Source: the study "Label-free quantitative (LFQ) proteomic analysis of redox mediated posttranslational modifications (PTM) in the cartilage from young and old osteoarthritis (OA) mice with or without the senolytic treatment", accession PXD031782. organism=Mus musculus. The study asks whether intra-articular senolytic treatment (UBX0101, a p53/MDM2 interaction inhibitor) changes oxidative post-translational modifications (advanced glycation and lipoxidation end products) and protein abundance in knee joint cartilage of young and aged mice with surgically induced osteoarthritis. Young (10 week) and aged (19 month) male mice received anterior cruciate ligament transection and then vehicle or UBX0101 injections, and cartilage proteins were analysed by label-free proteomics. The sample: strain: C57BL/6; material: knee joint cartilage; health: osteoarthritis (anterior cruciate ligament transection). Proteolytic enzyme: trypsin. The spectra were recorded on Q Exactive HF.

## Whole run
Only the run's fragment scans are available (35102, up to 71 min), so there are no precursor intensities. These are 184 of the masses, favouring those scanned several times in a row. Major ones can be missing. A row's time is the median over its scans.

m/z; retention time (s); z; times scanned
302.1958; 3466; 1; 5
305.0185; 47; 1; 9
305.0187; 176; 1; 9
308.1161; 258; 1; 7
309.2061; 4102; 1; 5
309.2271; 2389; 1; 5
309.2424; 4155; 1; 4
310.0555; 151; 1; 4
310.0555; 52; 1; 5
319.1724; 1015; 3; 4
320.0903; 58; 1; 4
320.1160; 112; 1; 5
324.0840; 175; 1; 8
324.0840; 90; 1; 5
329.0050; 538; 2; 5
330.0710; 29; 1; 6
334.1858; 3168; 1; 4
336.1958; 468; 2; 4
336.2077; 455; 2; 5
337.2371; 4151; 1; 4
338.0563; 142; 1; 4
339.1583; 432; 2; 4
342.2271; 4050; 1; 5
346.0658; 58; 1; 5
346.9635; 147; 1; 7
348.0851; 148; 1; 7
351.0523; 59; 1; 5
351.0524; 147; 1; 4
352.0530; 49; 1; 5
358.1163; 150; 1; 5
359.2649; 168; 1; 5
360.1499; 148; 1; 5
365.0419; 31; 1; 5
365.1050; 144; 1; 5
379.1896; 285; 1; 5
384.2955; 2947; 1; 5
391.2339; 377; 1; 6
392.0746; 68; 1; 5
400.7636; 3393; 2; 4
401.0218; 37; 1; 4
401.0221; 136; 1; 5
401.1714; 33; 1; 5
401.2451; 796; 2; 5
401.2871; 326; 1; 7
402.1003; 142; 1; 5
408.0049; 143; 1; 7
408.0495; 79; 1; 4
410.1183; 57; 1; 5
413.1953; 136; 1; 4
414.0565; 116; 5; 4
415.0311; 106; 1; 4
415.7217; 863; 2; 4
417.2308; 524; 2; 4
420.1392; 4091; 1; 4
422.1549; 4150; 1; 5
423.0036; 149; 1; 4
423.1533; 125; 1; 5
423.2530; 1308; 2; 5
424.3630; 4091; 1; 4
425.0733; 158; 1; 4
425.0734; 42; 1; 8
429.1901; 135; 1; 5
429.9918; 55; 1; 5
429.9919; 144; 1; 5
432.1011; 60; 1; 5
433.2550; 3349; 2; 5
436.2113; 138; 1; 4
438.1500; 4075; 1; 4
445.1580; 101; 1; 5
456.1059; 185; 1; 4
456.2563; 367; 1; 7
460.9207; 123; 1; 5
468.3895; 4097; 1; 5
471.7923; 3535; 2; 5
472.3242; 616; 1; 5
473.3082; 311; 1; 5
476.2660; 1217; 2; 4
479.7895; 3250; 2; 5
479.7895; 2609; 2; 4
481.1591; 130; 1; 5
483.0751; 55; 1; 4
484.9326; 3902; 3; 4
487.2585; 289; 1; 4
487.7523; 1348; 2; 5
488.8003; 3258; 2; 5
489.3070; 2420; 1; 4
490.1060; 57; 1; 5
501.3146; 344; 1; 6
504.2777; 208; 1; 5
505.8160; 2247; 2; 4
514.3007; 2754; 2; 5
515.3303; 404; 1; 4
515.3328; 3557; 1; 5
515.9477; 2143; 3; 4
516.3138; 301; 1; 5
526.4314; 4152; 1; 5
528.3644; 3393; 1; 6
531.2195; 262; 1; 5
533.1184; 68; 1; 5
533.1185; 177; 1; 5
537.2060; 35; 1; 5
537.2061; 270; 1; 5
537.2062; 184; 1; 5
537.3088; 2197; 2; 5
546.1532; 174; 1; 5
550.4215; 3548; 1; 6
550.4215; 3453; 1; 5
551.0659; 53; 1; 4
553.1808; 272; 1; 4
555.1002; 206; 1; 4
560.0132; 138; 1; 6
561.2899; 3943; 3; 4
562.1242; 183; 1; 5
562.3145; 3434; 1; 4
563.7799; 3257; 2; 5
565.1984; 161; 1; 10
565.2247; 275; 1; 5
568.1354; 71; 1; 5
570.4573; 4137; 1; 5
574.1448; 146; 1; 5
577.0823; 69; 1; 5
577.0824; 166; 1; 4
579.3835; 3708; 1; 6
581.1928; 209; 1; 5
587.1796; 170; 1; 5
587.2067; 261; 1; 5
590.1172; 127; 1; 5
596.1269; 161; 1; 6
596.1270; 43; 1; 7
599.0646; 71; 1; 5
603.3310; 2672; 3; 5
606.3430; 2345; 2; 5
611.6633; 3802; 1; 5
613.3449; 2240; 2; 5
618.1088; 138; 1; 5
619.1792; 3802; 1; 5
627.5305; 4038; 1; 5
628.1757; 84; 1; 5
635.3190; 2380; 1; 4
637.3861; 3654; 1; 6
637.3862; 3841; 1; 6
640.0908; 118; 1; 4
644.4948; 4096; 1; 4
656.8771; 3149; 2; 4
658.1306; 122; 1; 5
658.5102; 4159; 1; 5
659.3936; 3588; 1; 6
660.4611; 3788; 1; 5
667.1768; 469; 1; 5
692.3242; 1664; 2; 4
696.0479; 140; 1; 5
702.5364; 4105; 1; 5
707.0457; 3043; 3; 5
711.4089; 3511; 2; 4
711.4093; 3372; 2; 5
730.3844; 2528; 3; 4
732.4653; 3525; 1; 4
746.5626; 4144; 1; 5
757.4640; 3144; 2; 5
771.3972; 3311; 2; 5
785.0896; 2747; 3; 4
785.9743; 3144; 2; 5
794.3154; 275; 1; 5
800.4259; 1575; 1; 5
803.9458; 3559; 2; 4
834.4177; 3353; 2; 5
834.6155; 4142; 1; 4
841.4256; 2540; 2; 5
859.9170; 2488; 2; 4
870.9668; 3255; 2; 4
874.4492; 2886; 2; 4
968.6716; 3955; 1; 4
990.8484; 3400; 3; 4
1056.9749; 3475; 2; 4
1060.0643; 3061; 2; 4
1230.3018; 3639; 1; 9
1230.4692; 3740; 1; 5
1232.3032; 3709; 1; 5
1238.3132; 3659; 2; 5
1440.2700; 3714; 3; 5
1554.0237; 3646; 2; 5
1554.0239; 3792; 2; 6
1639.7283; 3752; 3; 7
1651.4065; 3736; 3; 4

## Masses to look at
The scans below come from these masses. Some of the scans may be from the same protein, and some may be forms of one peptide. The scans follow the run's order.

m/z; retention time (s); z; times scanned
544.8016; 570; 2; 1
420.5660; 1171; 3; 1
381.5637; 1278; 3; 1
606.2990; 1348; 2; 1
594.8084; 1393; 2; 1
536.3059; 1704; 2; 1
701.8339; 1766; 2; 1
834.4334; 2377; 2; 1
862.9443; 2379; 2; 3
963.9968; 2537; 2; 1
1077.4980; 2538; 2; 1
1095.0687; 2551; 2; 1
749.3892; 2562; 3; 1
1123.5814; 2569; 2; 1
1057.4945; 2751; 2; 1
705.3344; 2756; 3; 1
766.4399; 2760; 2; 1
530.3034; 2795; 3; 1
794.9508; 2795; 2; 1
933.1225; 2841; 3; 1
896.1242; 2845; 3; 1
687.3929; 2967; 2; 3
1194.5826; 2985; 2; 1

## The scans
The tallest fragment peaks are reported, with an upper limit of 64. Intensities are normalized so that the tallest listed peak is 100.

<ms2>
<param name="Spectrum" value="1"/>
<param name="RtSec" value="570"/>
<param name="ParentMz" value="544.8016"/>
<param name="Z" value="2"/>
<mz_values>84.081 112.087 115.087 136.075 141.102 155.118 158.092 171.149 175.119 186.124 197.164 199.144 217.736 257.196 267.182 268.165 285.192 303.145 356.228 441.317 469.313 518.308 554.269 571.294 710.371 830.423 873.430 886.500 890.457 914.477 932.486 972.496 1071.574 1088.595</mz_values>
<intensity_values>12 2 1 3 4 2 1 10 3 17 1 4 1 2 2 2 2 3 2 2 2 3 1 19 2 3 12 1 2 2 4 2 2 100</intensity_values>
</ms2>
Assignments: 175.12 [y1 +R], 571.29 [y6], 890.46 [y8 +YR], 199.14 [b2 +VV], 518.31 [b4 +YR], 914.48 [b9], 158.09 [y1-NH3], 554.27 [y6-NH3], 710.37 [y7-NH3], 873.43 [y8-NH3], 972.50 [y9-NH3], 171.15 [a2], 1088.60 [p], 112.09 [imm. R-NH3], 136.08 [imm. Y]
Ranked matches:
1) VVYRPQGGGR (0.90)
From: Collagen alpha-1(XII) chain (Col12a1, Q60847)

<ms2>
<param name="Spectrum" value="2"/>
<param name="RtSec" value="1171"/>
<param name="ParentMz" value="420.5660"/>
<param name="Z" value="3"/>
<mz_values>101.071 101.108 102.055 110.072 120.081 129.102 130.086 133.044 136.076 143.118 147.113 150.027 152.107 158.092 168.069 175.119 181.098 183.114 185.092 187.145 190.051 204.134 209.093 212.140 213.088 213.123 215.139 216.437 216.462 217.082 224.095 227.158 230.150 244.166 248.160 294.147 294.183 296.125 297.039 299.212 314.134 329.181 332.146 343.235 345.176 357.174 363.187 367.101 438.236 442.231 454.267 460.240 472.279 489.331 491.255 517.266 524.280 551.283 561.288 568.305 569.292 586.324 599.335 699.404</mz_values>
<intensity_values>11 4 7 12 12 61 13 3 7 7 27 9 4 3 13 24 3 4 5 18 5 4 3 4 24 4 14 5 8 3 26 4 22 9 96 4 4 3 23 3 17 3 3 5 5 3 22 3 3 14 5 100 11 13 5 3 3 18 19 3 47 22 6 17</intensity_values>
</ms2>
Assignments: 147.11 [y1 +K], 248.16 [y2 +T], 363.19 [y3 +D], 460.24 [y4 +P], 561.29 [y5 +T], 230.15 [b2 +KT], 343.24 [b3 +L], 472.28 [b4 +E], 586.32 [b5 +N], 699.40 [b6 +L], 129.10 [y1-H2O], 130.09 [y1-NH3], 345.18 [y3-H2O], 442.23 [y4-H2O], 212.14 [b2-H2O], 213.12 [b2-NH3], 454.27 [b4-H2O], 568.31 [b5-H2O], 569.29 [b5-NH3], 101.11 [a1], 185.09 [int(PD-CO)], 187.15 [int(TL-CO)], 213.09 [int(PD)], 215.14 [int(TL)], 217.08 [int(DT)], 296.13 [int(TPD-H2O)], 314.13 [int(TPD)], 329.18 [int(NLT)], 357.17 [int(LEN)], 102.06 [imm. E]
Ranked matches:
1) KTLENLTPDTK (0.99)
From: Collagen alpha-1(XII) chain (Col12a1, Q60847)

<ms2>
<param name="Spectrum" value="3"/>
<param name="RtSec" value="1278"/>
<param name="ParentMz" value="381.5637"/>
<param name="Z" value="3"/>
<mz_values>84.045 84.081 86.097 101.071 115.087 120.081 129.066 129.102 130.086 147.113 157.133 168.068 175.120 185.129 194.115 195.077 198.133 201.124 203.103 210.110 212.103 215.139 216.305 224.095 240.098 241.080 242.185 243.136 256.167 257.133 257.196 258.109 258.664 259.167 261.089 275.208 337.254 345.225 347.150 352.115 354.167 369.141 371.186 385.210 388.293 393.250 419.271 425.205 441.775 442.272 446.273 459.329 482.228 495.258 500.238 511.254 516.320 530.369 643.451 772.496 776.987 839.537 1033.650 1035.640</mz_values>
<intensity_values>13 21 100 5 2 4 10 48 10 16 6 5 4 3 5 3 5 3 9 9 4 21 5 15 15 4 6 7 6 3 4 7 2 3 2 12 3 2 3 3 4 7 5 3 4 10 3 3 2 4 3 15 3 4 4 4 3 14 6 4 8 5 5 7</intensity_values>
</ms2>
Assignments: 147.11 [y1 +K], 275.21 [y2 +K], 388.29 [y3 +I], 459.33 [y4 +A], 530.37 [y5 +A], 643.45 [y6 +L], 772.50 [y7 +E], 243.14 [b2 +IE], 500.24 [b4 +QE], 129.10 [y1-H2O], 130.09 [y1-NH3], 257.20 [y2-H2O], 441.78 [y8-H2O++], 442.27 [y8-NH3++], 354.17 [b3-NH3], 482.23 [b4-H2O], 215.14 [a2], 157.13 [int(LA-CO)], 185.13 [int(LA)], 240.10 [int(EQ-H2O)], 242.19 [int(IK)], 256.17 [int(LAA)], 258.11 [int(EQ)], 385.21 [int(ELAA)], 84.05 [imm. E-H2O], 84.08 [imm. K-NH3], 86.10 [imm. L/I], 101.07 [imm. Q]
Ranked matches:
1) IEQELAAIKK (0.99)
From: Collagen alpha-1(XII) chain (Col12a1, Q60847)

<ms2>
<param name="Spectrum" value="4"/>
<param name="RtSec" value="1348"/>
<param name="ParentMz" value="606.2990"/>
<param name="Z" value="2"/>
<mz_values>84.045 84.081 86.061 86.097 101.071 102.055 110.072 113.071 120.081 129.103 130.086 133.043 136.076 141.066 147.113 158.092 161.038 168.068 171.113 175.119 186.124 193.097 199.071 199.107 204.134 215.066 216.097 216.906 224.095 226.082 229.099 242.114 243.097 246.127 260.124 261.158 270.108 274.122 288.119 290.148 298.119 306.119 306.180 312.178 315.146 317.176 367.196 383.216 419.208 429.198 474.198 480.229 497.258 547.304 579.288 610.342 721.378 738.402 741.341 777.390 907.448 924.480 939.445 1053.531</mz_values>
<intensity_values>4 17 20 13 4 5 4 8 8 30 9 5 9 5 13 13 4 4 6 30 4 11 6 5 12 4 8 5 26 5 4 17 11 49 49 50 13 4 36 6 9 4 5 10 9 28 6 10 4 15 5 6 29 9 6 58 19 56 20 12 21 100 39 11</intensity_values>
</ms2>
Assignments: 175.12 [y1 +R], 312.18 [y2 +H], 383.22 [y3 +A], 497.26 [y4 +N], 610.34 [y5 +L], 738.40 [y6 +Q], 924.48 [y7 +W], 1053.53 [y8 +E], 288.12 [b2 +[Carbamidomethyl]-TE], 474.20 [b3 +W], 158.09 [y1-NH3], 480.23 [y4-NH3], 721.38 [y6-NH3], 907.45 [y7-NH3], 270.11 [b2-H2O], 260.12 [a2], 315.15 [int(WQ)], 84.05 [imm. E-H2O], 86.10 [imm. L/I], 101.07 [imm. Q], 102.06 [imm. E], 110.07 [imm. H]
Ranked matches:
1) [Carbamidomethyl]-TEWQLNAHR (0.85)
2) none of these (0.15)
From: Collagen alpha-1(XII) chain (Col12a1, Q60847)

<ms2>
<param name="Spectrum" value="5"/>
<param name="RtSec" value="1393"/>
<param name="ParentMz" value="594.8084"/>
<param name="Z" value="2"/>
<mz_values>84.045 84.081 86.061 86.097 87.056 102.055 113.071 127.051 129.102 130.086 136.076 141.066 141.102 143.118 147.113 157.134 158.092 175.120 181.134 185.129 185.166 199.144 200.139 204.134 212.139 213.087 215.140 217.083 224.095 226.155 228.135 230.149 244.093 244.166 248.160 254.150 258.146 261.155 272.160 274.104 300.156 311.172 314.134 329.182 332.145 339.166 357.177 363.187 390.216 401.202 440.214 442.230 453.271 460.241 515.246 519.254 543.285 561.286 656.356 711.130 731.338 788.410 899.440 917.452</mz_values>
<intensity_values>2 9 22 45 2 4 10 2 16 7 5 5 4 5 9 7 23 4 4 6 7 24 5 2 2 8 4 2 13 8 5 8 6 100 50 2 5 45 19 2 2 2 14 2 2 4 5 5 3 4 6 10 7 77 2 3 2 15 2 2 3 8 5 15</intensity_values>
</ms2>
Against scan 2, the neutral mass is about 71.07 Da lighter. Shared peaks include that scan's y1, y2, y3, y4 and y5. Moved by the same mass: that scan's b3 to 272.16 (b2 here), b4 to 401.20 (b3 here), b5 to 515.25 (b4 here).
Assignments: 147.11 [y1 +K], 248.16 [y2 +T], 363.19 [y3 +D], 460.24 [y4 +P], 561.29 [y5 +T], 788.41 [y7 +NL], 917.45 [y8 +E], 272.16 [b2 +[Carbamidomethyl]-TL], 401.20 [b3 +E], 515.25 [b4 +N], 129.10 [y1-H2O], 130.09 [y1-NH3], 230.15 [y2-H2O], 442.23 [y4-H2O], 656.36 [y6-H2O], 899.44 [y8-H2O], 254.15 [b2-H2O], 244.17 [a2], 200.14 [int(NL-CO)], 213.09 [int(PD)], 215.14 [int(LT)], 217.08 [int(DT)], 228.14 [int(NL)], 244.09 [int(EN)], 311.17 [int(NLT-H2O)], 314.13 [int(TPD)], 329.18 [int(NLT)], 339.17 [int(LEN-H2O)], 357.18 [int(LEN)], 84.05 [imm. E-H2O], 84.08 [imm. K-NH3], 86.10 [imm. L/I], 87.06 [imm. N], 102.06 [imm. E]
Ranked matches:
1) [Carbamidomethyl]-TLENLTPDTK (0.75)
2) none of these (0.25)
From: Collagen alpha-1(XII) chain (Col12a1, Q60847), if the peptide is right

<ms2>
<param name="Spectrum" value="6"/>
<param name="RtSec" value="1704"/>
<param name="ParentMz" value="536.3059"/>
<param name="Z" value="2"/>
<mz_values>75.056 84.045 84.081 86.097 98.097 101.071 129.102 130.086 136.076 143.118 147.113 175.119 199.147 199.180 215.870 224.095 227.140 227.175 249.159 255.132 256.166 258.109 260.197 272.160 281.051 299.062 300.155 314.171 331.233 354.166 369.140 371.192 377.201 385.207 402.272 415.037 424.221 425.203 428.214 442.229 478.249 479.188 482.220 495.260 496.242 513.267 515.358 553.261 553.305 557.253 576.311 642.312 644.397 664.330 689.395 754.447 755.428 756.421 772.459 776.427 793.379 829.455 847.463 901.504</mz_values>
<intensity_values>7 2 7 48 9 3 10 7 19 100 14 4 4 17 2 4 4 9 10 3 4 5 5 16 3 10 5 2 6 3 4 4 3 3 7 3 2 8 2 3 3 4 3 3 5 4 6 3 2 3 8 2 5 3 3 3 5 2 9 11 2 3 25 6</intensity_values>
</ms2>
Assignments: 147.11 [y1 +K], 260.20 [y2 +I], 331.23 [y3 +A], 402.27 [y4 +A], 515.36 [y5 +L], 644.40 [y6 +E], 772.46 [y7 +Q], 901.50 [y8 +E], 300.16 [b2 +[Carbamidomethyl]-IE], 428.21 [b3 +Q], 557.25 [b4 +E], 129.10 [y1-H2O], 130.09 [y1-NH3], 754.45 [y7-H2O], 755.43 [y7-NH3], 143.12 [a1], 272.16 [a2], 256.17 [int(LAA)], 258.11 [int(EQ)], 314.17 [int(ELA)], 371.19 [int(QEL)], 385.21 [int(ELAA)], 442.23 [int(QELA)], 84.05 [imm. E-H2O], 84.08 [imm. K-NH3], 86.10 [imm. L/I], 101.07 [imm. Q]
Ranked matches:
1) [Carbamidomethyl]-IEQELAAIK (0.85)
2) none of these (0.15)
From: Collagen alpha-1(XII) chain (Col12a1, Q60847)

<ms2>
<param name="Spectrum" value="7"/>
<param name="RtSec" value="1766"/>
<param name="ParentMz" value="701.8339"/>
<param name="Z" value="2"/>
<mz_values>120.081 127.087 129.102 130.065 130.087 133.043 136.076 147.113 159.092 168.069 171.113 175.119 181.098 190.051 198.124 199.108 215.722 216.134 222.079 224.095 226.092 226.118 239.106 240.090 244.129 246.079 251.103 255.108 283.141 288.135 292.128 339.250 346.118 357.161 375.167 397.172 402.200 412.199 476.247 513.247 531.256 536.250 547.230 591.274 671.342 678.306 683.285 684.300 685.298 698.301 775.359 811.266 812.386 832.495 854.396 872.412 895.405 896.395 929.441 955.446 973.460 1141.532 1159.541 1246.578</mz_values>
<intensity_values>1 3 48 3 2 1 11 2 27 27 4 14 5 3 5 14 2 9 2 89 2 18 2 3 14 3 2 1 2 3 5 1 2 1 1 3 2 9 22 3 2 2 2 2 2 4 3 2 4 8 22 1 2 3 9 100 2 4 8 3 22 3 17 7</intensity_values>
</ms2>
Assignments: 175.12 [y1 +R], 476.25 [y4 +SVD], 591.27 [y5 +D], 678.31 [y6 +S], 775.36 [y7 +P], 872.41 [y8 +P], 973.46 [y9 +T], 1159.54 [y10 +W], 1246.58 [y11 +S], 244.13 [b2 +[Carbamidomethyl]-VS], 531.26 [b4 +WT], 854.40 [y8-H2O], 955.45 [y9-H2O], 1141.53 [y10-H2O], 226.12 [b2-H2O], 412.20 [b3-H2O], 513.25 [b4-H2O], 129.10 [a1], 216.13 [a2], 171.11 [int(TP-CO)], 181.10 [int(TP-H2O)], 199.11 [int(TP)], 288.14 [int(WT)], 375.17 [int(SWT)], 397.17 [int(PPSD)], 159.09 [imm. W]
Ranked matches:
1) [Carbamidomethyl]-VSWTPPSDSVDR (0.85)
2) none of these (0.15)
From: Collagen alpha-1(XII) chain (Col12a1, Q60847)

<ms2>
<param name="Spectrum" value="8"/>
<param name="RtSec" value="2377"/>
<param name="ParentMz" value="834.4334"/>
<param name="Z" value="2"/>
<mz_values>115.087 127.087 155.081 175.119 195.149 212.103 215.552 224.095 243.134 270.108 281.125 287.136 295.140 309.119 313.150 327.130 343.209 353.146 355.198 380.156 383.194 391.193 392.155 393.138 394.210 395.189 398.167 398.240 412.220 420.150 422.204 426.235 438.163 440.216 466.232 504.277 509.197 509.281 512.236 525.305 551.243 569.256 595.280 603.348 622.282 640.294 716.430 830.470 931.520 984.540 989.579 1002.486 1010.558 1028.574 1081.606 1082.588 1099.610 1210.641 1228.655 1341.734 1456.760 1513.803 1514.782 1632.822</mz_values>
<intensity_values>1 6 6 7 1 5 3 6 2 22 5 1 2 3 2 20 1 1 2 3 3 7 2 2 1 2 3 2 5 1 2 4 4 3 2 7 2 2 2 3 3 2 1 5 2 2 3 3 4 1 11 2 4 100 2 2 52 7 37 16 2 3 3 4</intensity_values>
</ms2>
Assignments: 175.12 [y1 +R], 391.19 [y3 +SE], 504.28 [y4 +I], 603.35 [y5 +V], 716.43 [y6 +L], 830.47 [y7 +N], 931.52 [y8 +T], 1028.57 [y9 +P], 1099.61 [y10 +A], 1228.66 [y11 +E], 1341.73 [y12 +L], 1456.76 [y13 +D], 155.08 [b2 +GP], 212.10 [b3 +G], 327.13 [b4 +D], 440.22 [b5 +L], 569.26 [b6 +E], 640.29 [b7 +A], 287.14 [y2-NH3], 1010.56 [y9-H2O], 1081.61 [y10-H2O], 1082.59 [y10-NH3], 1210.64 [y11-H2O], 309.12 [b4-H2O], 422.20 [b5-H2O], 551.24 [b6-H2O], 622.28 [b7-H2O], 127.09 [a2], 412.22 [a5], 243.13 [int(LE)], 270.11 [int(PGD)], 295.14 [int(PTN-H2O)], 313.15 [int(PTN)], 383.19 [int(PGDL)], 426.24 [int(PTNL)], 512.24 [int(PGDLE)], 525.31 [int(PTNLV)]
Ranked matches:
1) GPGDLEAPTNLVISER (0.99)
From: Collagen alpha-1(XII) chain (Col12a1, Q60847)

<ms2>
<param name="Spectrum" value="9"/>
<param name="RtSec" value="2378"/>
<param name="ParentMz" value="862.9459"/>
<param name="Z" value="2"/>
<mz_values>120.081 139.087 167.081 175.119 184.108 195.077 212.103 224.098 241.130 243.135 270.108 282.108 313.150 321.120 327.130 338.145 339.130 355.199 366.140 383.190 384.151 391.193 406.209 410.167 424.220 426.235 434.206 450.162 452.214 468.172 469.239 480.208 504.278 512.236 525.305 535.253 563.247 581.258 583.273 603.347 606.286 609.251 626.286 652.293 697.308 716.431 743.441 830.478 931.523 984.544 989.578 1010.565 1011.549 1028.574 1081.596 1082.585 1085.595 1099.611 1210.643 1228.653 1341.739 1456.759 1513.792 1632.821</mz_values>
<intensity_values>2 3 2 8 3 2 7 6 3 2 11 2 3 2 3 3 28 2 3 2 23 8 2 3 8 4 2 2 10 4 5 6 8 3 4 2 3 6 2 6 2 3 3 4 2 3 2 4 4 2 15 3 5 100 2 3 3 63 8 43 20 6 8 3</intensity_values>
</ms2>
Against scan 8, the neutral mass is about 57.03 Da heavier. Shared peaks include that scan's y6, y7, y8, y9, y10, y11, y12 and y13. Moved by the same mass: scan 8's b2 to 212.10, b4 to 384.15.
Assignments: 175.12 [y1 +R], 391.19 [y3 +SE], 504.28 [y4 +I], 603.35 [y5 +V], 716.43 [y6 +L], 830.48 [y7 +N], 931.52 [y8 +T], 1028.57 [y9 +P], 1099.61 [y10 +A], 1228.65 [y11 +E], 1341.74 [y12 +L], 1456.76 [y13 +D], 1513.79 [y14 +G], 212.10 [b2 +[Carbamidomethyl]-GP], 384.15 [b4 +GD], 1010.57 [y9-H2O], 1011.55 [y9-NH3], 1081.60 [y10-H2O], 1082.59 [y10-NH3], 1210.64 [y11-H2O], 366.14 [b4-H2O], 184.11 [a2], 241.13 [a3], 243.14 [int(LE)], 270.11 [int(PGD)], 313.15 [int(PTN)], 383.19 [int(PGDL)], 426.24 [int(PTNL)], 512.24 [int(PGDLE)], 525.31 [int(PTNLV)], 583.27 [int(PGDLEA)]
Ranked matches:
1) [Carbamidomethyl]-GPGDLEAPTNLVISER (0.50)
2) none of these (0.50)
From: Collagen alpha-1(XII) chain (Col12a1, Q60847), if the peptide is right

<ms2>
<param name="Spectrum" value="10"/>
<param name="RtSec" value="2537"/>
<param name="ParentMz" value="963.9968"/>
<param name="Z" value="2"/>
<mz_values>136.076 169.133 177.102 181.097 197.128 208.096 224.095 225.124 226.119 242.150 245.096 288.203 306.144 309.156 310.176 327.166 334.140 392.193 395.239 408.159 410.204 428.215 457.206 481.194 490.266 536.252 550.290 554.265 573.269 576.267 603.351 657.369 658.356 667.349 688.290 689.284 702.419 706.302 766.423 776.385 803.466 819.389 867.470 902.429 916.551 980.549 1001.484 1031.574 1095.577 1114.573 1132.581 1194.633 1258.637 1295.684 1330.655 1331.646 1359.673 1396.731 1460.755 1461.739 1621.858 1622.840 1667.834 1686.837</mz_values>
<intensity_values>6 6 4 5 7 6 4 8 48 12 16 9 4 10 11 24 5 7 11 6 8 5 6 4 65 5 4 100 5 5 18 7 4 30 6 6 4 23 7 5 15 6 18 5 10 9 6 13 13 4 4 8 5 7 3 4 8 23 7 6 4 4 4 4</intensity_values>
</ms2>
Assignments: 310.18 [y2 +YK], 457.21 [y3 +M[Oxidation]], 554.27 [y4 +P], 667.35 [y5 +L], 766.42 [y6 +V], 867.47 [y7 +T], 980.55 [y8 +I], 1095.58 [y9 +D], 1258.64 [y10 +Y], 1359.67 [y11 +T], 242.15 [b2 +LQ], 490.27 [y4-CH4SO], 536.25 [y4-H2O], 603.35 [y5-CH4SO], 702.42 [y6-CH4SO], 803.47 [y7-CH4SO], 916.55 [y8-CH4SO], 1031.57 [y9-CH4SO], 1194.63 [y10-CH4SO], 1295.68 [y11-CH4SO], 1396.73 [y12-CH4SO], 1621.86 [y14-CH4SO], 1667.83 [y14-H2O], 225.12 [b2-NH3], 309.16 [int(PQT-H2O)], 327.17 [int(PQT)], 408.16 [int(PM[Oxidation]Y)], 428.22 [int(PQTT)], 481.19 [int(TTYD)], 706.30 [int(PQTTYD)], 136.08 [imm. Y]
Ranked matches:
1) LQPQTTYDITVLPM[Oxidation]YK (0.99)
From: Collagen alpha-1(XII) chain (Col12a1, Q60847)

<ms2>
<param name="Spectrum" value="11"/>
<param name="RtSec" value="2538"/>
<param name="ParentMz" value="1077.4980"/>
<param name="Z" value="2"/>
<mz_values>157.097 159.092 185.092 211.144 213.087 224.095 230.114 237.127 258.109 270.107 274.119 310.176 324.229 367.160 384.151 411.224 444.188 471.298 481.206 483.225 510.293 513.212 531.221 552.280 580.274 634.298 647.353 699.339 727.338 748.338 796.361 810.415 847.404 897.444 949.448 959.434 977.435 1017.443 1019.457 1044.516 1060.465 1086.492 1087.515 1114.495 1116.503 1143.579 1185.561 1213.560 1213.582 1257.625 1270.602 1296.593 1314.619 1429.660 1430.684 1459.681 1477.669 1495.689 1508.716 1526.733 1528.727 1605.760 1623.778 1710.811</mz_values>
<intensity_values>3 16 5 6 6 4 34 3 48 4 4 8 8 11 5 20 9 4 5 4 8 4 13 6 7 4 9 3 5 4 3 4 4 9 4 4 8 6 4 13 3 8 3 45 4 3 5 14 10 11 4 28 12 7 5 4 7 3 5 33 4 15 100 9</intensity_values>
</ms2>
Assignments: 310.18 [y2 +YK], 411.22 [y3 +T], 510.29 [y4 +V], 647.35 [y5 +H], 810.42 [y6 +Y], 897.44 [y7 +S], 1044.52 [y8 +F], 1143.58 [y9 +V], 1257.63 [y10 +N], 1526.73 [y13 +PGD], 1623.78 [y14 +P], 1710.81 [y15 +S], 258.11 [b2 +[Carbamidomethyl]-AE], 444.19 [b3 +W], 531.22 [b4 +S], 1508.72 [y13-H2O], 1605.76 [y14-H2O], 847.40 [y15-NH3++], 513.21 [b4-H2O], 230.11 [a2], 157.10 [int(SP-CO)], 185.09 [int(SP)], 270.11 [int(PGD)], 274.12 [int(WS)], 367.16 [int(PPGD)], 384.15 [int(PGDN)], 481.21 [int(PPGDN)], 580.27 [int(PPGDNV)], 159.09 [imm. W]
Ranked matches:
1) [Carbamidomethyl]-AEWSPPGDNVFSYHVTYK (0.70)
2) none of these (0.30)
From: Collagen alpha-1(XII) chain (Col12a1, Q60847), if the peptide is right

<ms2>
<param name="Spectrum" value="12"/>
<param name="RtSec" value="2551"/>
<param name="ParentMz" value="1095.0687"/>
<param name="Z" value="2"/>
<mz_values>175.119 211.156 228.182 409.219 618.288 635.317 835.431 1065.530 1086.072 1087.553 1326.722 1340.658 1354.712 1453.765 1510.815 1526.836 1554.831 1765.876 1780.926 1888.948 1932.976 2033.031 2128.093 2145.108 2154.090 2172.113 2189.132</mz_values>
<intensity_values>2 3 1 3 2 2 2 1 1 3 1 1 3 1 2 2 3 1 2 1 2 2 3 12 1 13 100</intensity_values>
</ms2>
Assignments: 175.12 [y1 +R], 409.22 [y3 +SF], 635.32 [y5 +PE], 835.43 [y7 +VT], 1065.53 [y9 +TE], 1340.66 [y11 +QF], 1765.88 [y15], 2033.03 [y18 +VPA], 1354.71 [b12], 1554.83 [b14 +VT], 1780.93 [b16 +PE], 618.29 [y5-NH3], 228.18 [a2], 1326.72 [a12], 1526.84 [a14], 1086.07 [p-H2O++], 2189.13 [p]
Ranked matches:
1) RVPAPTNLQFTEVTPESFR (0.99)
From: Collagen alpha-1(XII) chain (Col12a1, Q60847)

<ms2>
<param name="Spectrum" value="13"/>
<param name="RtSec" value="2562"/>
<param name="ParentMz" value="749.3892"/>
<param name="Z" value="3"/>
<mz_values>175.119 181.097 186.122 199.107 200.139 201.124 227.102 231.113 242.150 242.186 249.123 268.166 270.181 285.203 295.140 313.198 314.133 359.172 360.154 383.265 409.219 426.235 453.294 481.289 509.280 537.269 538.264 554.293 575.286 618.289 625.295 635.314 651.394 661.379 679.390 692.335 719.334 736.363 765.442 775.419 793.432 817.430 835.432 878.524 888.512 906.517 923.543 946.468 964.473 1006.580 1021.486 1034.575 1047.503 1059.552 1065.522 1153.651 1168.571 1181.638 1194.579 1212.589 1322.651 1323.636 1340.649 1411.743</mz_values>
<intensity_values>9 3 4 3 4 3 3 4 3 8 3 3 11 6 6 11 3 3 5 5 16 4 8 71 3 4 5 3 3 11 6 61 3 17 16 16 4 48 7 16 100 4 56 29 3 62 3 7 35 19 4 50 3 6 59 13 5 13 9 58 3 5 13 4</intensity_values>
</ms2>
Compared with scan 12, the neutral mass is about 57.02 Da heavier. Shared peaks include that scan's y1, y3, y5, y7, y9 and y11. Moved by the same mass: that scan's b12 to 1411.74.
Assignments: 175.12 [y1 +R], 409.22 [y3 +SF], 538.26 [y4 +E], 635.31 [y5 +P], 736.36 [y6 +T], 835.43 [y7 +V], 964.47 [y8 +E], 1065.52 [y9 +T], 1212.59 [y10 +F], 1340.65 [y11 +Q], 313.20 [b2 +[Carbamidomethyl]-RV], 481.29 [b4 +PA], 679.39 [b6 +PT], 793.43 [b7 +N], 906.52 [b8 +L], 1034.58 [b9 +Q], 1181.64 [b10 +F], 1411.74 [b12 +TE], 618.29 [y5-NH3], 719.33 [y6-NH3], 946.47 [y8-H2O], 1047.50 [y9-H2O], 1194.58 [y10-H2O], 661.38 [b6-H2O], 775.42 [b7-H2O], 888.51 [b8-H2O], 509.28 [b9-NH3++], 285.20 [a2], 453.29 [a4], 651.39 [a6], 765.44 [a7], 878.52 [a8], 1006.58 [a9], 1153.65 [a10], 181.10 [int(PT-H2O)], 199.11 [int(PT)], 201.12 [int(VT)], 227.10 [int(PE)], 231.11 [int(FT-H2O)], 242.15 [int(LQ)], 249.12 [int(FT)], 268.17 [int(VPA)], 314.13 [int(PES)], 426.24 [int(PTNL)], 554.29 [int(PTNLQ)]
Ranked matches:
1) [Carbamidomethyl]-RVPAPTNLQFTEVTPESFR (0.75)
2) none of these (0.25)
From: Collagen alpha-1(XII) chain (Col12a1, Q60847), if the peptide is right

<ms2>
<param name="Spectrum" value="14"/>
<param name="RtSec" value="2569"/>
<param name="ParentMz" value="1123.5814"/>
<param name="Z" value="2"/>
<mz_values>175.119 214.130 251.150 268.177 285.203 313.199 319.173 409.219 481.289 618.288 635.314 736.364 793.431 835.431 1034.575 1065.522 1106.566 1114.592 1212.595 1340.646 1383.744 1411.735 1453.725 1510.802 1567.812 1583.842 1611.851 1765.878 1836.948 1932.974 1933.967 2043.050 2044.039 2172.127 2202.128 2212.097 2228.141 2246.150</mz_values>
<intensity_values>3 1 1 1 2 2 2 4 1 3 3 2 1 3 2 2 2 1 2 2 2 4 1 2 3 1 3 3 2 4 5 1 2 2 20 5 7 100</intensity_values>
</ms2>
Compared with scan 12, the neutral mass is about 57.03 Da heavier. Recurring here: that scan's y1, y3, y5, y7, y9, y11 and y15. Shifted by that mass: scan 12's b12 to 1411.74, b14 to 1611.85.
Assignments: 175.12 [y1 +R], 409.22 [y3 +SF], 635.31 [y5 +PE], 736.36 [y6 +T], 835.43 [y7 +V], 1065.52 [y9 +TE], 1212.60 [y10 +F], 1340.65 [y11 +Q], 1453.73 [y12 +L], 1765.88 [y15 +PTN], 1933.97 [y17 +PA], 214.13 [b1 +[Carbamidomethyl]-R], 313.20 [b2 +V], 481.29 [b4 +PA], 793.43 [b7 +PTN], 1034.58 [b9 +LQ], 1411.74 [b12 +FTE], 1510.80 [b13 +V], 1611.85 [b14 +T], 618.29 [y5-NH3], 285.20 [a2], 1383.74 [a12], 2246.15 [p]
Ranked matches:
1) [Carbamidomethyl]-RVPAPTNLQFTEVTPESFR (0.90)
From: Collagen alpha-1(XII) chain (Col12a1, Q60847)

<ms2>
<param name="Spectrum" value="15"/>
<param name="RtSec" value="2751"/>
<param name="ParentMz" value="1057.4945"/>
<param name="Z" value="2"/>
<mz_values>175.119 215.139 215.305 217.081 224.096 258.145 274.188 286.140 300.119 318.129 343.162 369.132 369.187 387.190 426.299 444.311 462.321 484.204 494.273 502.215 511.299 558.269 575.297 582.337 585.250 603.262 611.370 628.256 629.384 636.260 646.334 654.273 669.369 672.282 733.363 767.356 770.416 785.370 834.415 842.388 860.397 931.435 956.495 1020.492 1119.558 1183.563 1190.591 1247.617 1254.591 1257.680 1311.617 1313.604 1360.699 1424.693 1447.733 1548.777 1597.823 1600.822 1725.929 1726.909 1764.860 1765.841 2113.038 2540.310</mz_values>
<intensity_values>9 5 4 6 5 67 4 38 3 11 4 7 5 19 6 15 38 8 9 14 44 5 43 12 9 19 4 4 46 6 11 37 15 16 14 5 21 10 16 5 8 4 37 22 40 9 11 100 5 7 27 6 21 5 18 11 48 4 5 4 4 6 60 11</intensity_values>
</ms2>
Assignments: 175.12 [y1 +R], 274.19 [y2 +V], 575.30 [y5 +P[Oxidation]GM], 646.33 [y6 +A], 733.36 [y7 +S], 834.42 [y8 +T], 1020.49 [y9 +W], 1183.56 [y10 +Y], 1254.59 [y11 +A], 1311.62 [y12 +G], 1424.69 [y13 +I], 286.14 [b2 +[Carbamidomethyl]-DI], 387.19 [b3 +T], 502.22 [b4 +D], 603.26 [b5 +T], 860.40 [b8 +SIG], 931.44 [b9 +A], 558.27 [y5-NH3], 484.20 [b4-H2O], 585.25 [b5-H2O], 672.28 [b6-H2O], 785.37 [b7-H2O], 842.39 [b8-H2O], 258.15 [a2], 300.12 [int(TDT-H2O)], 318.13 [int(TDT)]
Ranked matches:
1) [Carbamidomethyl]-DITDTSIGAYWTSAP[Oxidation]GMVR (0.40)
2) [Carbamidomethyl]-DITDTSIGAYWTSAPGM[Oxidation]VR (0.30)
3) none of these (0.30)
From: Collagen alpha-1(XII) chain (Col12a1, Q60847), if the peptide is right

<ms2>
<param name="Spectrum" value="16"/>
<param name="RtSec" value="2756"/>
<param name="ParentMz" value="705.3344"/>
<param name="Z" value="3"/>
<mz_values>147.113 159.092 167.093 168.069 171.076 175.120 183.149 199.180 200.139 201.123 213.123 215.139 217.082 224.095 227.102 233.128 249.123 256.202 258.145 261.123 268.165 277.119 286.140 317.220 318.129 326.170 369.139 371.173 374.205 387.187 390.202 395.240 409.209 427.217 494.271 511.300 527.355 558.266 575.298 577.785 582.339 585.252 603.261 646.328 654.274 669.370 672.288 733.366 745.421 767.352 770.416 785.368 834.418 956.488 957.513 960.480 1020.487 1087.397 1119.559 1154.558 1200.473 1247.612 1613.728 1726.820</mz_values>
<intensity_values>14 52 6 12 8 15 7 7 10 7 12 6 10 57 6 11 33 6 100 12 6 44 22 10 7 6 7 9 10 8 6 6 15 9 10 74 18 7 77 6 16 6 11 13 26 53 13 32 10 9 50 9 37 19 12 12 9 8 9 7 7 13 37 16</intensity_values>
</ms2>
Assignments: 175.12 [y1 +R], 575.30 [y5], 646.33 [y6 +A], 733.37 [y7 +S], 834.42 [y8 +T], 1020.49 [y9 +W], 286.14 [b2 +[Carbamidomethyl]-DI], 387.19 [b3 +T], 603.26 [b5 +DT], 558.27 [y5-NH3], 585.25 [b5-H2O], 672.29 [b6-H2O], 785.37 [b7-H2O], 258.15 [a2], 318.13 [int(TDT)], 159.09 [imm. W]
Ranked matches:
1) [Carbamidomethyl]-DITDTSIGAYWTSAP[Oxidation]GMVR (0.50)
2) [Carbamidomethyl]-DITDTSIGAYWTSAPGM[Oxidation]VR (0.25)
3) none of these (0.25)
From: Collagen alpha-1(XII) chain (Col12a1, Q60847), if the peptide is right

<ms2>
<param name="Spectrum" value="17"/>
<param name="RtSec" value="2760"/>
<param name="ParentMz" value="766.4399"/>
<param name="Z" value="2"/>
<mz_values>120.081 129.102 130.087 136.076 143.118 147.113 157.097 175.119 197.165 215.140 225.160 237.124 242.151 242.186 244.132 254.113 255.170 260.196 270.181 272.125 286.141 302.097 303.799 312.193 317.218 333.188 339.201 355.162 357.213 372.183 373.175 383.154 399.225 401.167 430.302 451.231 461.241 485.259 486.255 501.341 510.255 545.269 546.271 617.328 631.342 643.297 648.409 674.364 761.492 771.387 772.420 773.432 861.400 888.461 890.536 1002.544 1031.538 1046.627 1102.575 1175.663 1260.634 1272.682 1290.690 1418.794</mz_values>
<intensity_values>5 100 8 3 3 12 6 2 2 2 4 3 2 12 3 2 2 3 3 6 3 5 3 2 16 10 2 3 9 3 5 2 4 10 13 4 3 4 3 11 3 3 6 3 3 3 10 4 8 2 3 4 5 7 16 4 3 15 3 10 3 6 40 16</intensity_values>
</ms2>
Assignments: 147.11 [y1 +K], 260.20 [y2 +I], 317.22 [y3 +G], 430.30 [y4 +I], 501.34 [y5 +A], 648.41 [y6 +F], 761.49 [y7 +L], 890.54 [y8 +E], 1046.63 [y10 +GV], 1175.66 [y11 +E], 1290.69 [y12 +D], 1418.79 [y13 +K], 242.19 [b2 +LK], 357.21 [b3 +D], 486.26 [b4 +E], 771.39 [b7 +GVE], 1031.54 [b9 +LF], 1102.58 [b10 +A], 1272.68 [b12 +IG], 129.10 [y1-H2O], 130.09 [y1-NH3], 225.16 [b2-NH3], 339.20 [b3-H2O], 157.10 [int(GV)], 242.15 [int(AIG)], 286.14 [int(EGV)], 302.10 [int(DEG)], 355.16 [int(KDE-H2O)], 373.18 [int(KDE)], 399.23 [int(GVEL)], 401.17 [int(DEGV)], 461.24 [int(ELFA)], 120.08 [imm. F]
Ranked matches:
1) LKDEGVELFAIGIK (0.99)
From: Collagen alpha-1(XII) chain (Col12a1, Q60847)

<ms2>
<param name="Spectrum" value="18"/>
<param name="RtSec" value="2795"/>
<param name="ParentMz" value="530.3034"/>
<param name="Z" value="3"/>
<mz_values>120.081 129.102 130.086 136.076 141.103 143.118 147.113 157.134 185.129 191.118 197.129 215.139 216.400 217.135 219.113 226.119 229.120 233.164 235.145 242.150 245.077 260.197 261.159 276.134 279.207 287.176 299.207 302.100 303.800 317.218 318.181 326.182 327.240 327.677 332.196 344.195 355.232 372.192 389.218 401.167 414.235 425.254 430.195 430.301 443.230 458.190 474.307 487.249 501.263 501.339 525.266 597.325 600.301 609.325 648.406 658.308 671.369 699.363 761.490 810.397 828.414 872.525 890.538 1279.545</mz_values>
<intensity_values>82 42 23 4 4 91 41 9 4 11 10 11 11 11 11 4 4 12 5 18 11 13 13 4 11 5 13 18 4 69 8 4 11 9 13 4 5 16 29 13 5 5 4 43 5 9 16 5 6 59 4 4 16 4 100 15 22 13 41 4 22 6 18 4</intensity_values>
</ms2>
Against scan 17, the neutral mass is about 57.02 Da heavier. Shared peaks include scan 17's y1, y2, y3, y4, y5, y6, y7 and y8. Shifted by that mass: scan 17's b2 to 299.21, b3 to 414.24, b7 to 828.41.
Assignments: 147.11 [y1 +K], 260.20 [y2 +I], 317.22 [y3 +G], 430.30 [y4 +I], 501.34 [y5 +A], 648.41 [y6 +F], 761.49 [y7 +L], 890.54 [y8 +E], 299.21 [b2 +[Carbamidomethyl]-LK], 414.24 [b3 +D], 600.30 [b5 +EG], 699.36 [b6 +V], 828.41 [b7 +E], 129.10 [y1-H2O], 130.09 [y1-NH3], 872.53 [y8-H2O], 141.10 [b2-H2O++], 525.27 [b4-H2O], 810.40 [b7-H2O], 143.12 [a1], 671.37 [a6], 157.13 [int(AI-CO)], 185.13 [int(AI)], 191.12 [int(FA-CO)], 219.11 [int(FA)], 229.12 [int(VE)], 233.16 [int(LF-CO)], 242.15 [int(AIG)], 245.08 [int(DE)], 261.16 [int(LF)], 302.10 [int(DEG)], 332.20 [int(LFA)], 355.23 [int(AIGI)], 389.22 [int(FAIG)], 401.17 [int(DEGV)], 430.20 [int(KDEG)], 120.08 [imm. F]
Ranked matches:
1) [Carbamidomethyl]-LKDEGVELFAIGIK (0.65)
2) none of these (0.35)
From: Collagen alpha-1(XII) chain (Col12a1, Q60847), if the peptide is right

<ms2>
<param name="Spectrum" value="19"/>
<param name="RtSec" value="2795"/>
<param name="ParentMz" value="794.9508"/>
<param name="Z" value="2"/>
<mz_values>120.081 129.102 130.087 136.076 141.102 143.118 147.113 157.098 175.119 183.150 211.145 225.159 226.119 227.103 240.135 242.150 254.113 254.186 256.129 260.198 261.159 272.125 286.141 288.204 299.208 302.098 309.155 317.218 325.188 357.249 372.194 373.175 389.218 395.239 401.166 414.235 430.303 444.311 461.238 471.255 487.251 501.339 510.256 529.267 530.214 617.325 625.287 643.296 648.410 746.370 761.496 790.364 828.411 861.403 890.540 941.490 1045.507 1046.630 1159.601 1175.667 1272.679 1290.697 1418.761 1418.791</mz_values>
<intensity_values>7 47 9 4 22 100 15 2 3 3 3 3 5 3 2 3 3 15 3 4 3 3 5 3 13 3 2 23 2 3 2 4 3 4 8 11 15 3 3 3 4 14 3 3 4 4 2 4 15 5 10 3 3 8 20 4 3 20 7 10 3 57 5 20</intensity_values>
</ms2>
Against scan 17, this peptide measures about 57.02 Da heavier. Shared peaks include that scan's y5, y6, y7, y8, y10, y11, y12 and y13. Moved by the same mass: that scan's b2 to 299.21, b3 to 414.24, b7 to 828.41, b10 to 1159.60.
Assignments: 147.11 [y1 +K], 260.20 [y2 +I], 317.22 [y3 +G], 430.30 [y4 +I], 501.34 [y5 +A], 648.41 [y6 +F], 761.50 [y7 +L], 890.54 [y8 +E], 1046.63 [y10 +GV], 1175.67 [y11 +E], 1290.70 [y12 +D], 1418.79 [y13 +K], 299.21 [b2 +[Carbamidomethyl]-LK], 414.24 [b3 +D], 828.41 [b7], 941.49 [b8 +L], 471.26 [b8++], 1159.60 [b10 +FA], 1272.68 [b11 +I], 129.10 [y1-H2O], 130.09 [y1-NH3], 143.12 [a1], 157.10 [int(GV)], 242.15 [int(AIG)], 261.16 [int(LF)], 286.14 [int(EGV)], 302.10 [int(DEG)], 373.18 [int(KDE)], 389.22 [int(FAIG)], 401.17 [int(DEGV)], 461.24 [int(ELFA)], 120.08 [imm. F]
Ranked matches:
1) [Carbamidomethyl]-LKDEGVELFAIGIK (0.85)
2) none of these (0.15)
From: Collagen alpha-1(XII) chain (Col12a1, Q60847)

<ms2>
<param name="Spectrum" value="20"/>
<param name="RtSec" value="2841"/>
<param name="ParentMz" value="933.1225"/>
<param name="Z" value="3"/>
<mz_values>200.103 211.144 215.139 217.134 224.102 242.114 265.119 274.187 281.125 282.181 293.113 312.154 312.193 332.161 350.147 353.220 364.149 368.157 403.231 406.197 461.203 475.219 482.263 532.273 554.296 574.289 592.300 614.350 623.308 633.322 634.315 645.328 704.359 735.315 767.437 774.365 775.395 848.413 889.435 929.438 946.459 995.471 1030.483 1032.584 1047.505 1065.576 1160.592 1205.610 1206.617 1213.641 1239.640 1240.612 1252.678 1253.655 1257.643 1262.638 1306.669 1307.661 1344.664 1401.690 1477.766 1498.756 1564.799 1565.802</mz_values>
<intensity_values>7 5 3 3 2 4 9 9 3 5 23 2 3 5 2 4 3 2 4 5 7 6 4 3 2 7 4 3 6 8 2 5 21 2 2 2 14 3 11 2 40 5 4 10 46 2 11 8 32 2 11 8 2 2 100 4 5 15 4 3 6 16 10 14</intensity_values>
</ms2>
Assignments: 274.19 [y2 +VR], 403.23 [y3 +E], 532.27 [y4 +E], 633.32 [y5 +T], 704.36 [y6 +A], 775.40 [y7 +A], 889.44 [y8 +N], 946.46 [y9 +G], 1047.51 [y10 +T], 1160.59 [y11 +L], 1257.64 [y12 +P], 1344.66 [y13 +S], 1401.69 [y14 +G], 1498.76 [y15 +P], 293.11 [b2 +YE], 406.20 [b3 +I], 592.30 [b5 +SV], 929.44 [y9-NH3], 1030.48 [y10-NH3], 1239.64 [y12-H2O], 1240.61 [y12-NH3], 475.22 [b4-H2O], 574.29 [b5-H2O], 265.12 [a2], 211.14 [int(PL)], 215.14 [int(LT)], 224.10 [int(SGP-H2O)], 242.11 [int(SGP)], 312.19 [int(PLT)], 364.15 [int(AEY)], 554.30 [int(PLTGNA)]
Ranked matches:
1) YEISVIAEYSSGPGSPLTGNAATEEVR (0.99)
From: Collagen alpha-1(XII) chain (Col12a1, Q60847)

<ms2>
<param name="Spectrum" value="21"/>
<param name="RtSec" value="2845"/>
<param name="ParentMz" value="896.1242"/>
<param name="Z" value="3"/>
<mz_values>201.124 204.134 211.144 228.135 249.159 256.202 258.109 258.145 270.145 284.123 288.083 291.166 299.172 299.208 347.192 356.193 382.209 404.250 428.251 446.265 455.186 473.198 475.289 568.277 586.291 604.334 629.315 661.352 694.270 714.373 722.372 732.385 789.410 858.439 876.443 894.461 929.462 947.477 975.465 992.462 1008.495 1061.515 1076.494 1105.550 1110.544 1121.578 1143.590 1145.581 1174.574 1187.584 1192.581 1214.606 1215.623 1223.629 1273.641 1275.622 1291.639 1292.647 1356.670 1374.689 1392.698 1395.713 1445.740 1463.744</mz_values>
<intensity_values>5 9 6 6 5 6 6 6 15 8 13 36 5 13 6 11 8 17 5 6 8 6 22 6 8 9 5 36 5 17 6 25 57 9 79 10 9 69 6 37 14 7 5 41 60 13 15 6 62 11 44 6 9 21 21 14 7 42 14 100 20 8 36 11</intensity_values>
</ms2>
Assignments: 204.13 [y2 +GK], 291.17 [y3 +S], 404.25 [y4 +L], 475.29 [y5 +A], 604.33 [y6 +E], 661.35 [y7 +G], 732.39 [y8 +A], 789.41 [y9 +G], 876.44 [y10 +S], 947.48 [y11 +A], 1110.54 [y12 +Y], 1223.63 [y13 +L], 1395.71 [y15 +TA], 299.21 [b2 +[Carbamidomethyl]-LK], 428.25 [b3 +E], 714.37 [b6 +GTQ], 992.46 [b8 +YD], 1105.55 [b9 +L], 1192.58 [b10 +S], 1291.64 [b11 +V], 1392.70 [b12 +T], 1463.74 [b13 +A], 858.44 [y10-H2O], 929.46 [y11-H2O], 1174.57 [b10-H2O], 1273.64 [b11-H2O], 1374.69 [b12-H2O], 1445.74 [b13-H2O], 201.12 [int(LS)], 258.11 [int(AGE)], 258.15 [int(KE)]
Ranked matches:
1) [Carbamidomethyl]-LKEGTQYDLSVTALYASGAGEALSGK (0.65)
2) LK[Carbamidomethyl]EGTQYDLSVTALYASGAGEALSGK (0.05)
3) none of these (0.30)
From: Collagen alpha-1(XII) chain (Col12a1, Q60847), if the peptide is right

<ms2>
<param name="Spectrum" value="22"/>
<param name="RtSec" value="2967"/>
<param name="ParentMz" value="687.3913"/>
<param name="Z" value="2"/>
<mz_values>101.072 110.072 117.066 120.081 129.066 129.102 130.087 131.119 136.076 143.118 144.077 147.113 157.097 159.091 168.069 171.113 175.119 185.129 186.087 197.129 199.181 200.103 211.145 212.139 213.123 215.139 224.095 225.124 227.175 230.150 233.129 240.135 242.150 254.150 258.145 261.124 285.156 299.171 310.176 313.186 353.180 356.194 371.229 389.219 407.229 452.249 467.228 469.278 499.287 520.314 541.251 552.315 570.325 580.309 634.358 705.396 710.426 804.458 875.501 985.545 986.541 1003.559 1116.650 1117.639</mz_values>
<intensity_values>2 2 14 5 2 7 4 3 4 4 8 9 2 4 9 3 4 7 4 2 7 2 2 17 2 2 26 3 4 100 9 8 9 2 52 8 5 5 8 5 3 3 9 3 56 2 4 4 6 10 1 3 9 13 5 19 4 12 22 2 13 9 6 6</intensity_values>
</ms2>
Assignments: 147.11 [y1 +K], 310.18 [y2 +Y], 407.23 [y3 +P], 520.31 [y4 +L], 634.36 [y5 +N], 705.40 [y6 +A], 804.46 [y7 +V], 875.50 [y8 +A], 1003.56 [y9 +Q], 1116.65 [y10 +L], 258.15 [b2 +[Carbamidomethyl]-SL], 371.23 [b3 +L], 499.29 [b4 +Q], 570.33 [b5 +A], 129.10 [y1-H2O], 130.09 [y1-NH3], 389.22 [y3-H2O], 986.54 [y9-NH3], 240.14 [b2-H2O], 552.32 [b5-H2O], 117.07 [a1], 230.15 [a2], 143.12 [int(AV-CO)], 171.11 [int(AV)], 186.09 [int(AN)], 199.18 [int(LL-CO)], 200.10 [int(QA)], 211.15 [int(LP)], 227.18 [int(LL)], 233.13 [int(PY-CO)], 242.15 [int(LQ)], 261.12 [int(PY)], 285.16 [int(VAN)], 299.17 [int(QAV)], 313.19 [int(LQA)], 356.19 [int(AVAN)], 101.07 [imm. Q], 136.08 [imm. Y]
Ranked matches:
1) [Carbamidomethyl]-SLLQAVANLPYK (0.70)
2) none of these (0.30)
From: Collagen alpha-1(XII) chain (Col12a1, Q60847), if the peptide is right

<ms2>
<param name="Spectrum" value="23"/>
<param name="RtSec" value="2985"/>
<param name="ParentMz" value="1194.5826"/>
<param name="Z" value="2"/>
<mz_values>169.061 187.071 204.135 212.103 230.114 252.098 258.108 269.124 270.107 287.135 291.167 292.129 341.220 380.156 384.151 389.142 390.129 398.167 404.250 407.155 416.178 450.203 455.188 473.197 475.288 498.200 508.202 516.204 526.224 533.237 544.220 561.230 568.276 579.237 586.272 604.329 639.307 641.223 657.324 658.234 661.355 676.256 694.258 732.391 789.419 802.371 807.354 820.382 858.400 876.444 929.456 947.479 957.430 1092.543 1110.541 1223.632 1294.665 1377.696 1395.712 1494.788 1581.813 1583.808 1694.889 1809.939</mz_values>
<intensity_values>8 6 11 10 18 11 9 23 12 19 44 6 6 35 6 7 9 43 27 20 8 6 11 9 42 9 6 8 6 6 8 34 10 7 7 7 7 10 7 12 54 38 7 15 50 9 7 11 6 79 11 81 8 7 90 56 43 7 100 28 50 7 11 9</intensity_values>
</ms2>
Assignments: 204.14 [y2 +GK], 291.17 [y3 +S], 404.25 [y4 +L], 475.29 [y5 +A], 604.33 [y6 +E], 661.36 [y7 +G], 732.39 [y8 +A], 789.42 [y9 +G], 876.44 [y10 +S], 947.48 [y11 +A], 1110.54 [y12 +Y], 1223.63 [y13 +L], 1294.67 [y14 +A], 1395.71 [y15 +T], 1494.79 [y16 +V], 1581.81 [y17 +S], 1694.89 [y18 +L], 1809.94 [y19 +D], 187.07 [b2 +EG], 416.18 [b4 +TQ], 579.24 [b5 +Y], 807.35 [b7 +DL], 1092.54 [y12-H2O], 1377.70 [y15-H2O], 169.06 [b2-H2O], 270.11 [b3-H2O], 398.17 [b4-H2O], 561.23 [b5-H2O], 676.26 [b6-H2O], 212.10 [int(TQ-H2O)], 230.11 [int(TQ)], 258.11 [int(AGE)], 269.12 [int(GTQ-H2O)], 287.14 [int(GTQ)], 292.13 [int(QY)], 407.16 [int(QYD)], 508.20 [int(TQYD)]
Ranked matches:
1) EGTQYDLSVTALYASGAGEALSGK (0.99)
From: Collagen alpha-1(XII) chain (Col12a1, Q60847)

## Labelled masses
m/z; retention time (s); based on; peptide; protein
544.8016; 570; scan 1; VVYRPQGGGR; Col12a1
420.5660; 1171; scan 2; KTLENLTPDTK; Col12a1
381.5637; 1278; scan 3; IEQELAAIKK; Col12a1
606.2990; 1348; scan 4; [Carbamidomethyl]-TEWQLNAHR; Col12a1
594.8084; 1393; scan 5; [Carbamidomethyl]-TLENLTPDTK (uncertain); Col12a1, if the peptide is right
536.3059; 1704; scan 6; [Carbamidomethyl]-IEQELAAIK; Col12a1
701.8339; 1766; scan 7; [Carbamidomethyl]-VSWTPPSDSVDR; Col12a1
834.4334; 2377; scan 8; GPGDLEAPTNLVISER; Col12a1
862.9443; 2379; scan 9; [Carbamidomethyl]-GPGDLEAPTNLVISER (uncertain); Col12a1, if the peptide is right
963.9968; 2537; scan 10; LQPQTTYDITVLPM[Oxidation]YK; Col12a1
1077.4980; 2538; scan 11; [Carbamidomethyl]-AEWSPPGDNVFSYHVTYK (uncertain); Col12a1, if the peptide is right
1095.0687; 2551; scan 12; RVPAPTNLQFTEVTPESFR; Col12a1
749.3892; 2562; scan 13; [Carbamidomethyl]-RVPAPTNLQFTEVTPESFR (uncertain); Col12a1, if the peptide is right
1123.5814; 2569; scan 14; [Carbamidomethyl]-RVPAPTNLQFTEVTPESFR; Col12a1
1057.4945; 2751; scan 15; [Carbamidomethyl]-DITDTSIGAYWTSAP[Oxidation]GMVR (only a guess); Col12a1, if the peptide is right
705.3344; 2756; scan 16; [Carbamidomethyl]-DITDTSIGAYWTSAP[Oxidation]GMVR (only a guess); Col12a1, if the peptide is right
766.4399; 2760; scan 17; LKDEGVELFAIGIK; Col12a1
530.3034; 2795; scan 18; [Carbamidomethyl]-LKDEGVELFAIGIK (uncertain); Col12a1, if the peptide is right
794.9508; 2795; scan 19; [Carbamidomethyl]-LKDEGVELFAIGIK; Col12a1
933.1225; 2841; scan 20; YEISVIAEYSSGPGSPLTGNAATEEVR; Col12a1
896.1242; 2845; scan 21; [Carbamidomethyl]-LKEGTQYDLSVTALYASGAGEALSGK (uncertain); Col12a1, if the peptide is right
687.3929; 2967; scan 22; [Carbamidomethyl]-SLLQAVANLPYK (uncertain); Col12a1, if the peptide is right
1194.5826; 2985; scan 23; EGTQYDLSVTALYASGAGEALSGK; Col12a1

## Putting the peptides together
- Scans 1, 2, 3, 4, 6, 7, 8, 10, 12, 14, 17, 19, 20 and 23: 12 peptides of Collagen alpha-1(XII) chain (Col12a1, Q60847). These scans cover residues 620-629, 777-814, 875-898, 1028-1037, 1055-1070, 1249-1257, 1323-1336, 1381-1396, 1403-1414 and 1654-1672 of its 3120 residues. Scans 5, 9, 11, 13, 15, 16, 18, 21 and 22 may belong here too.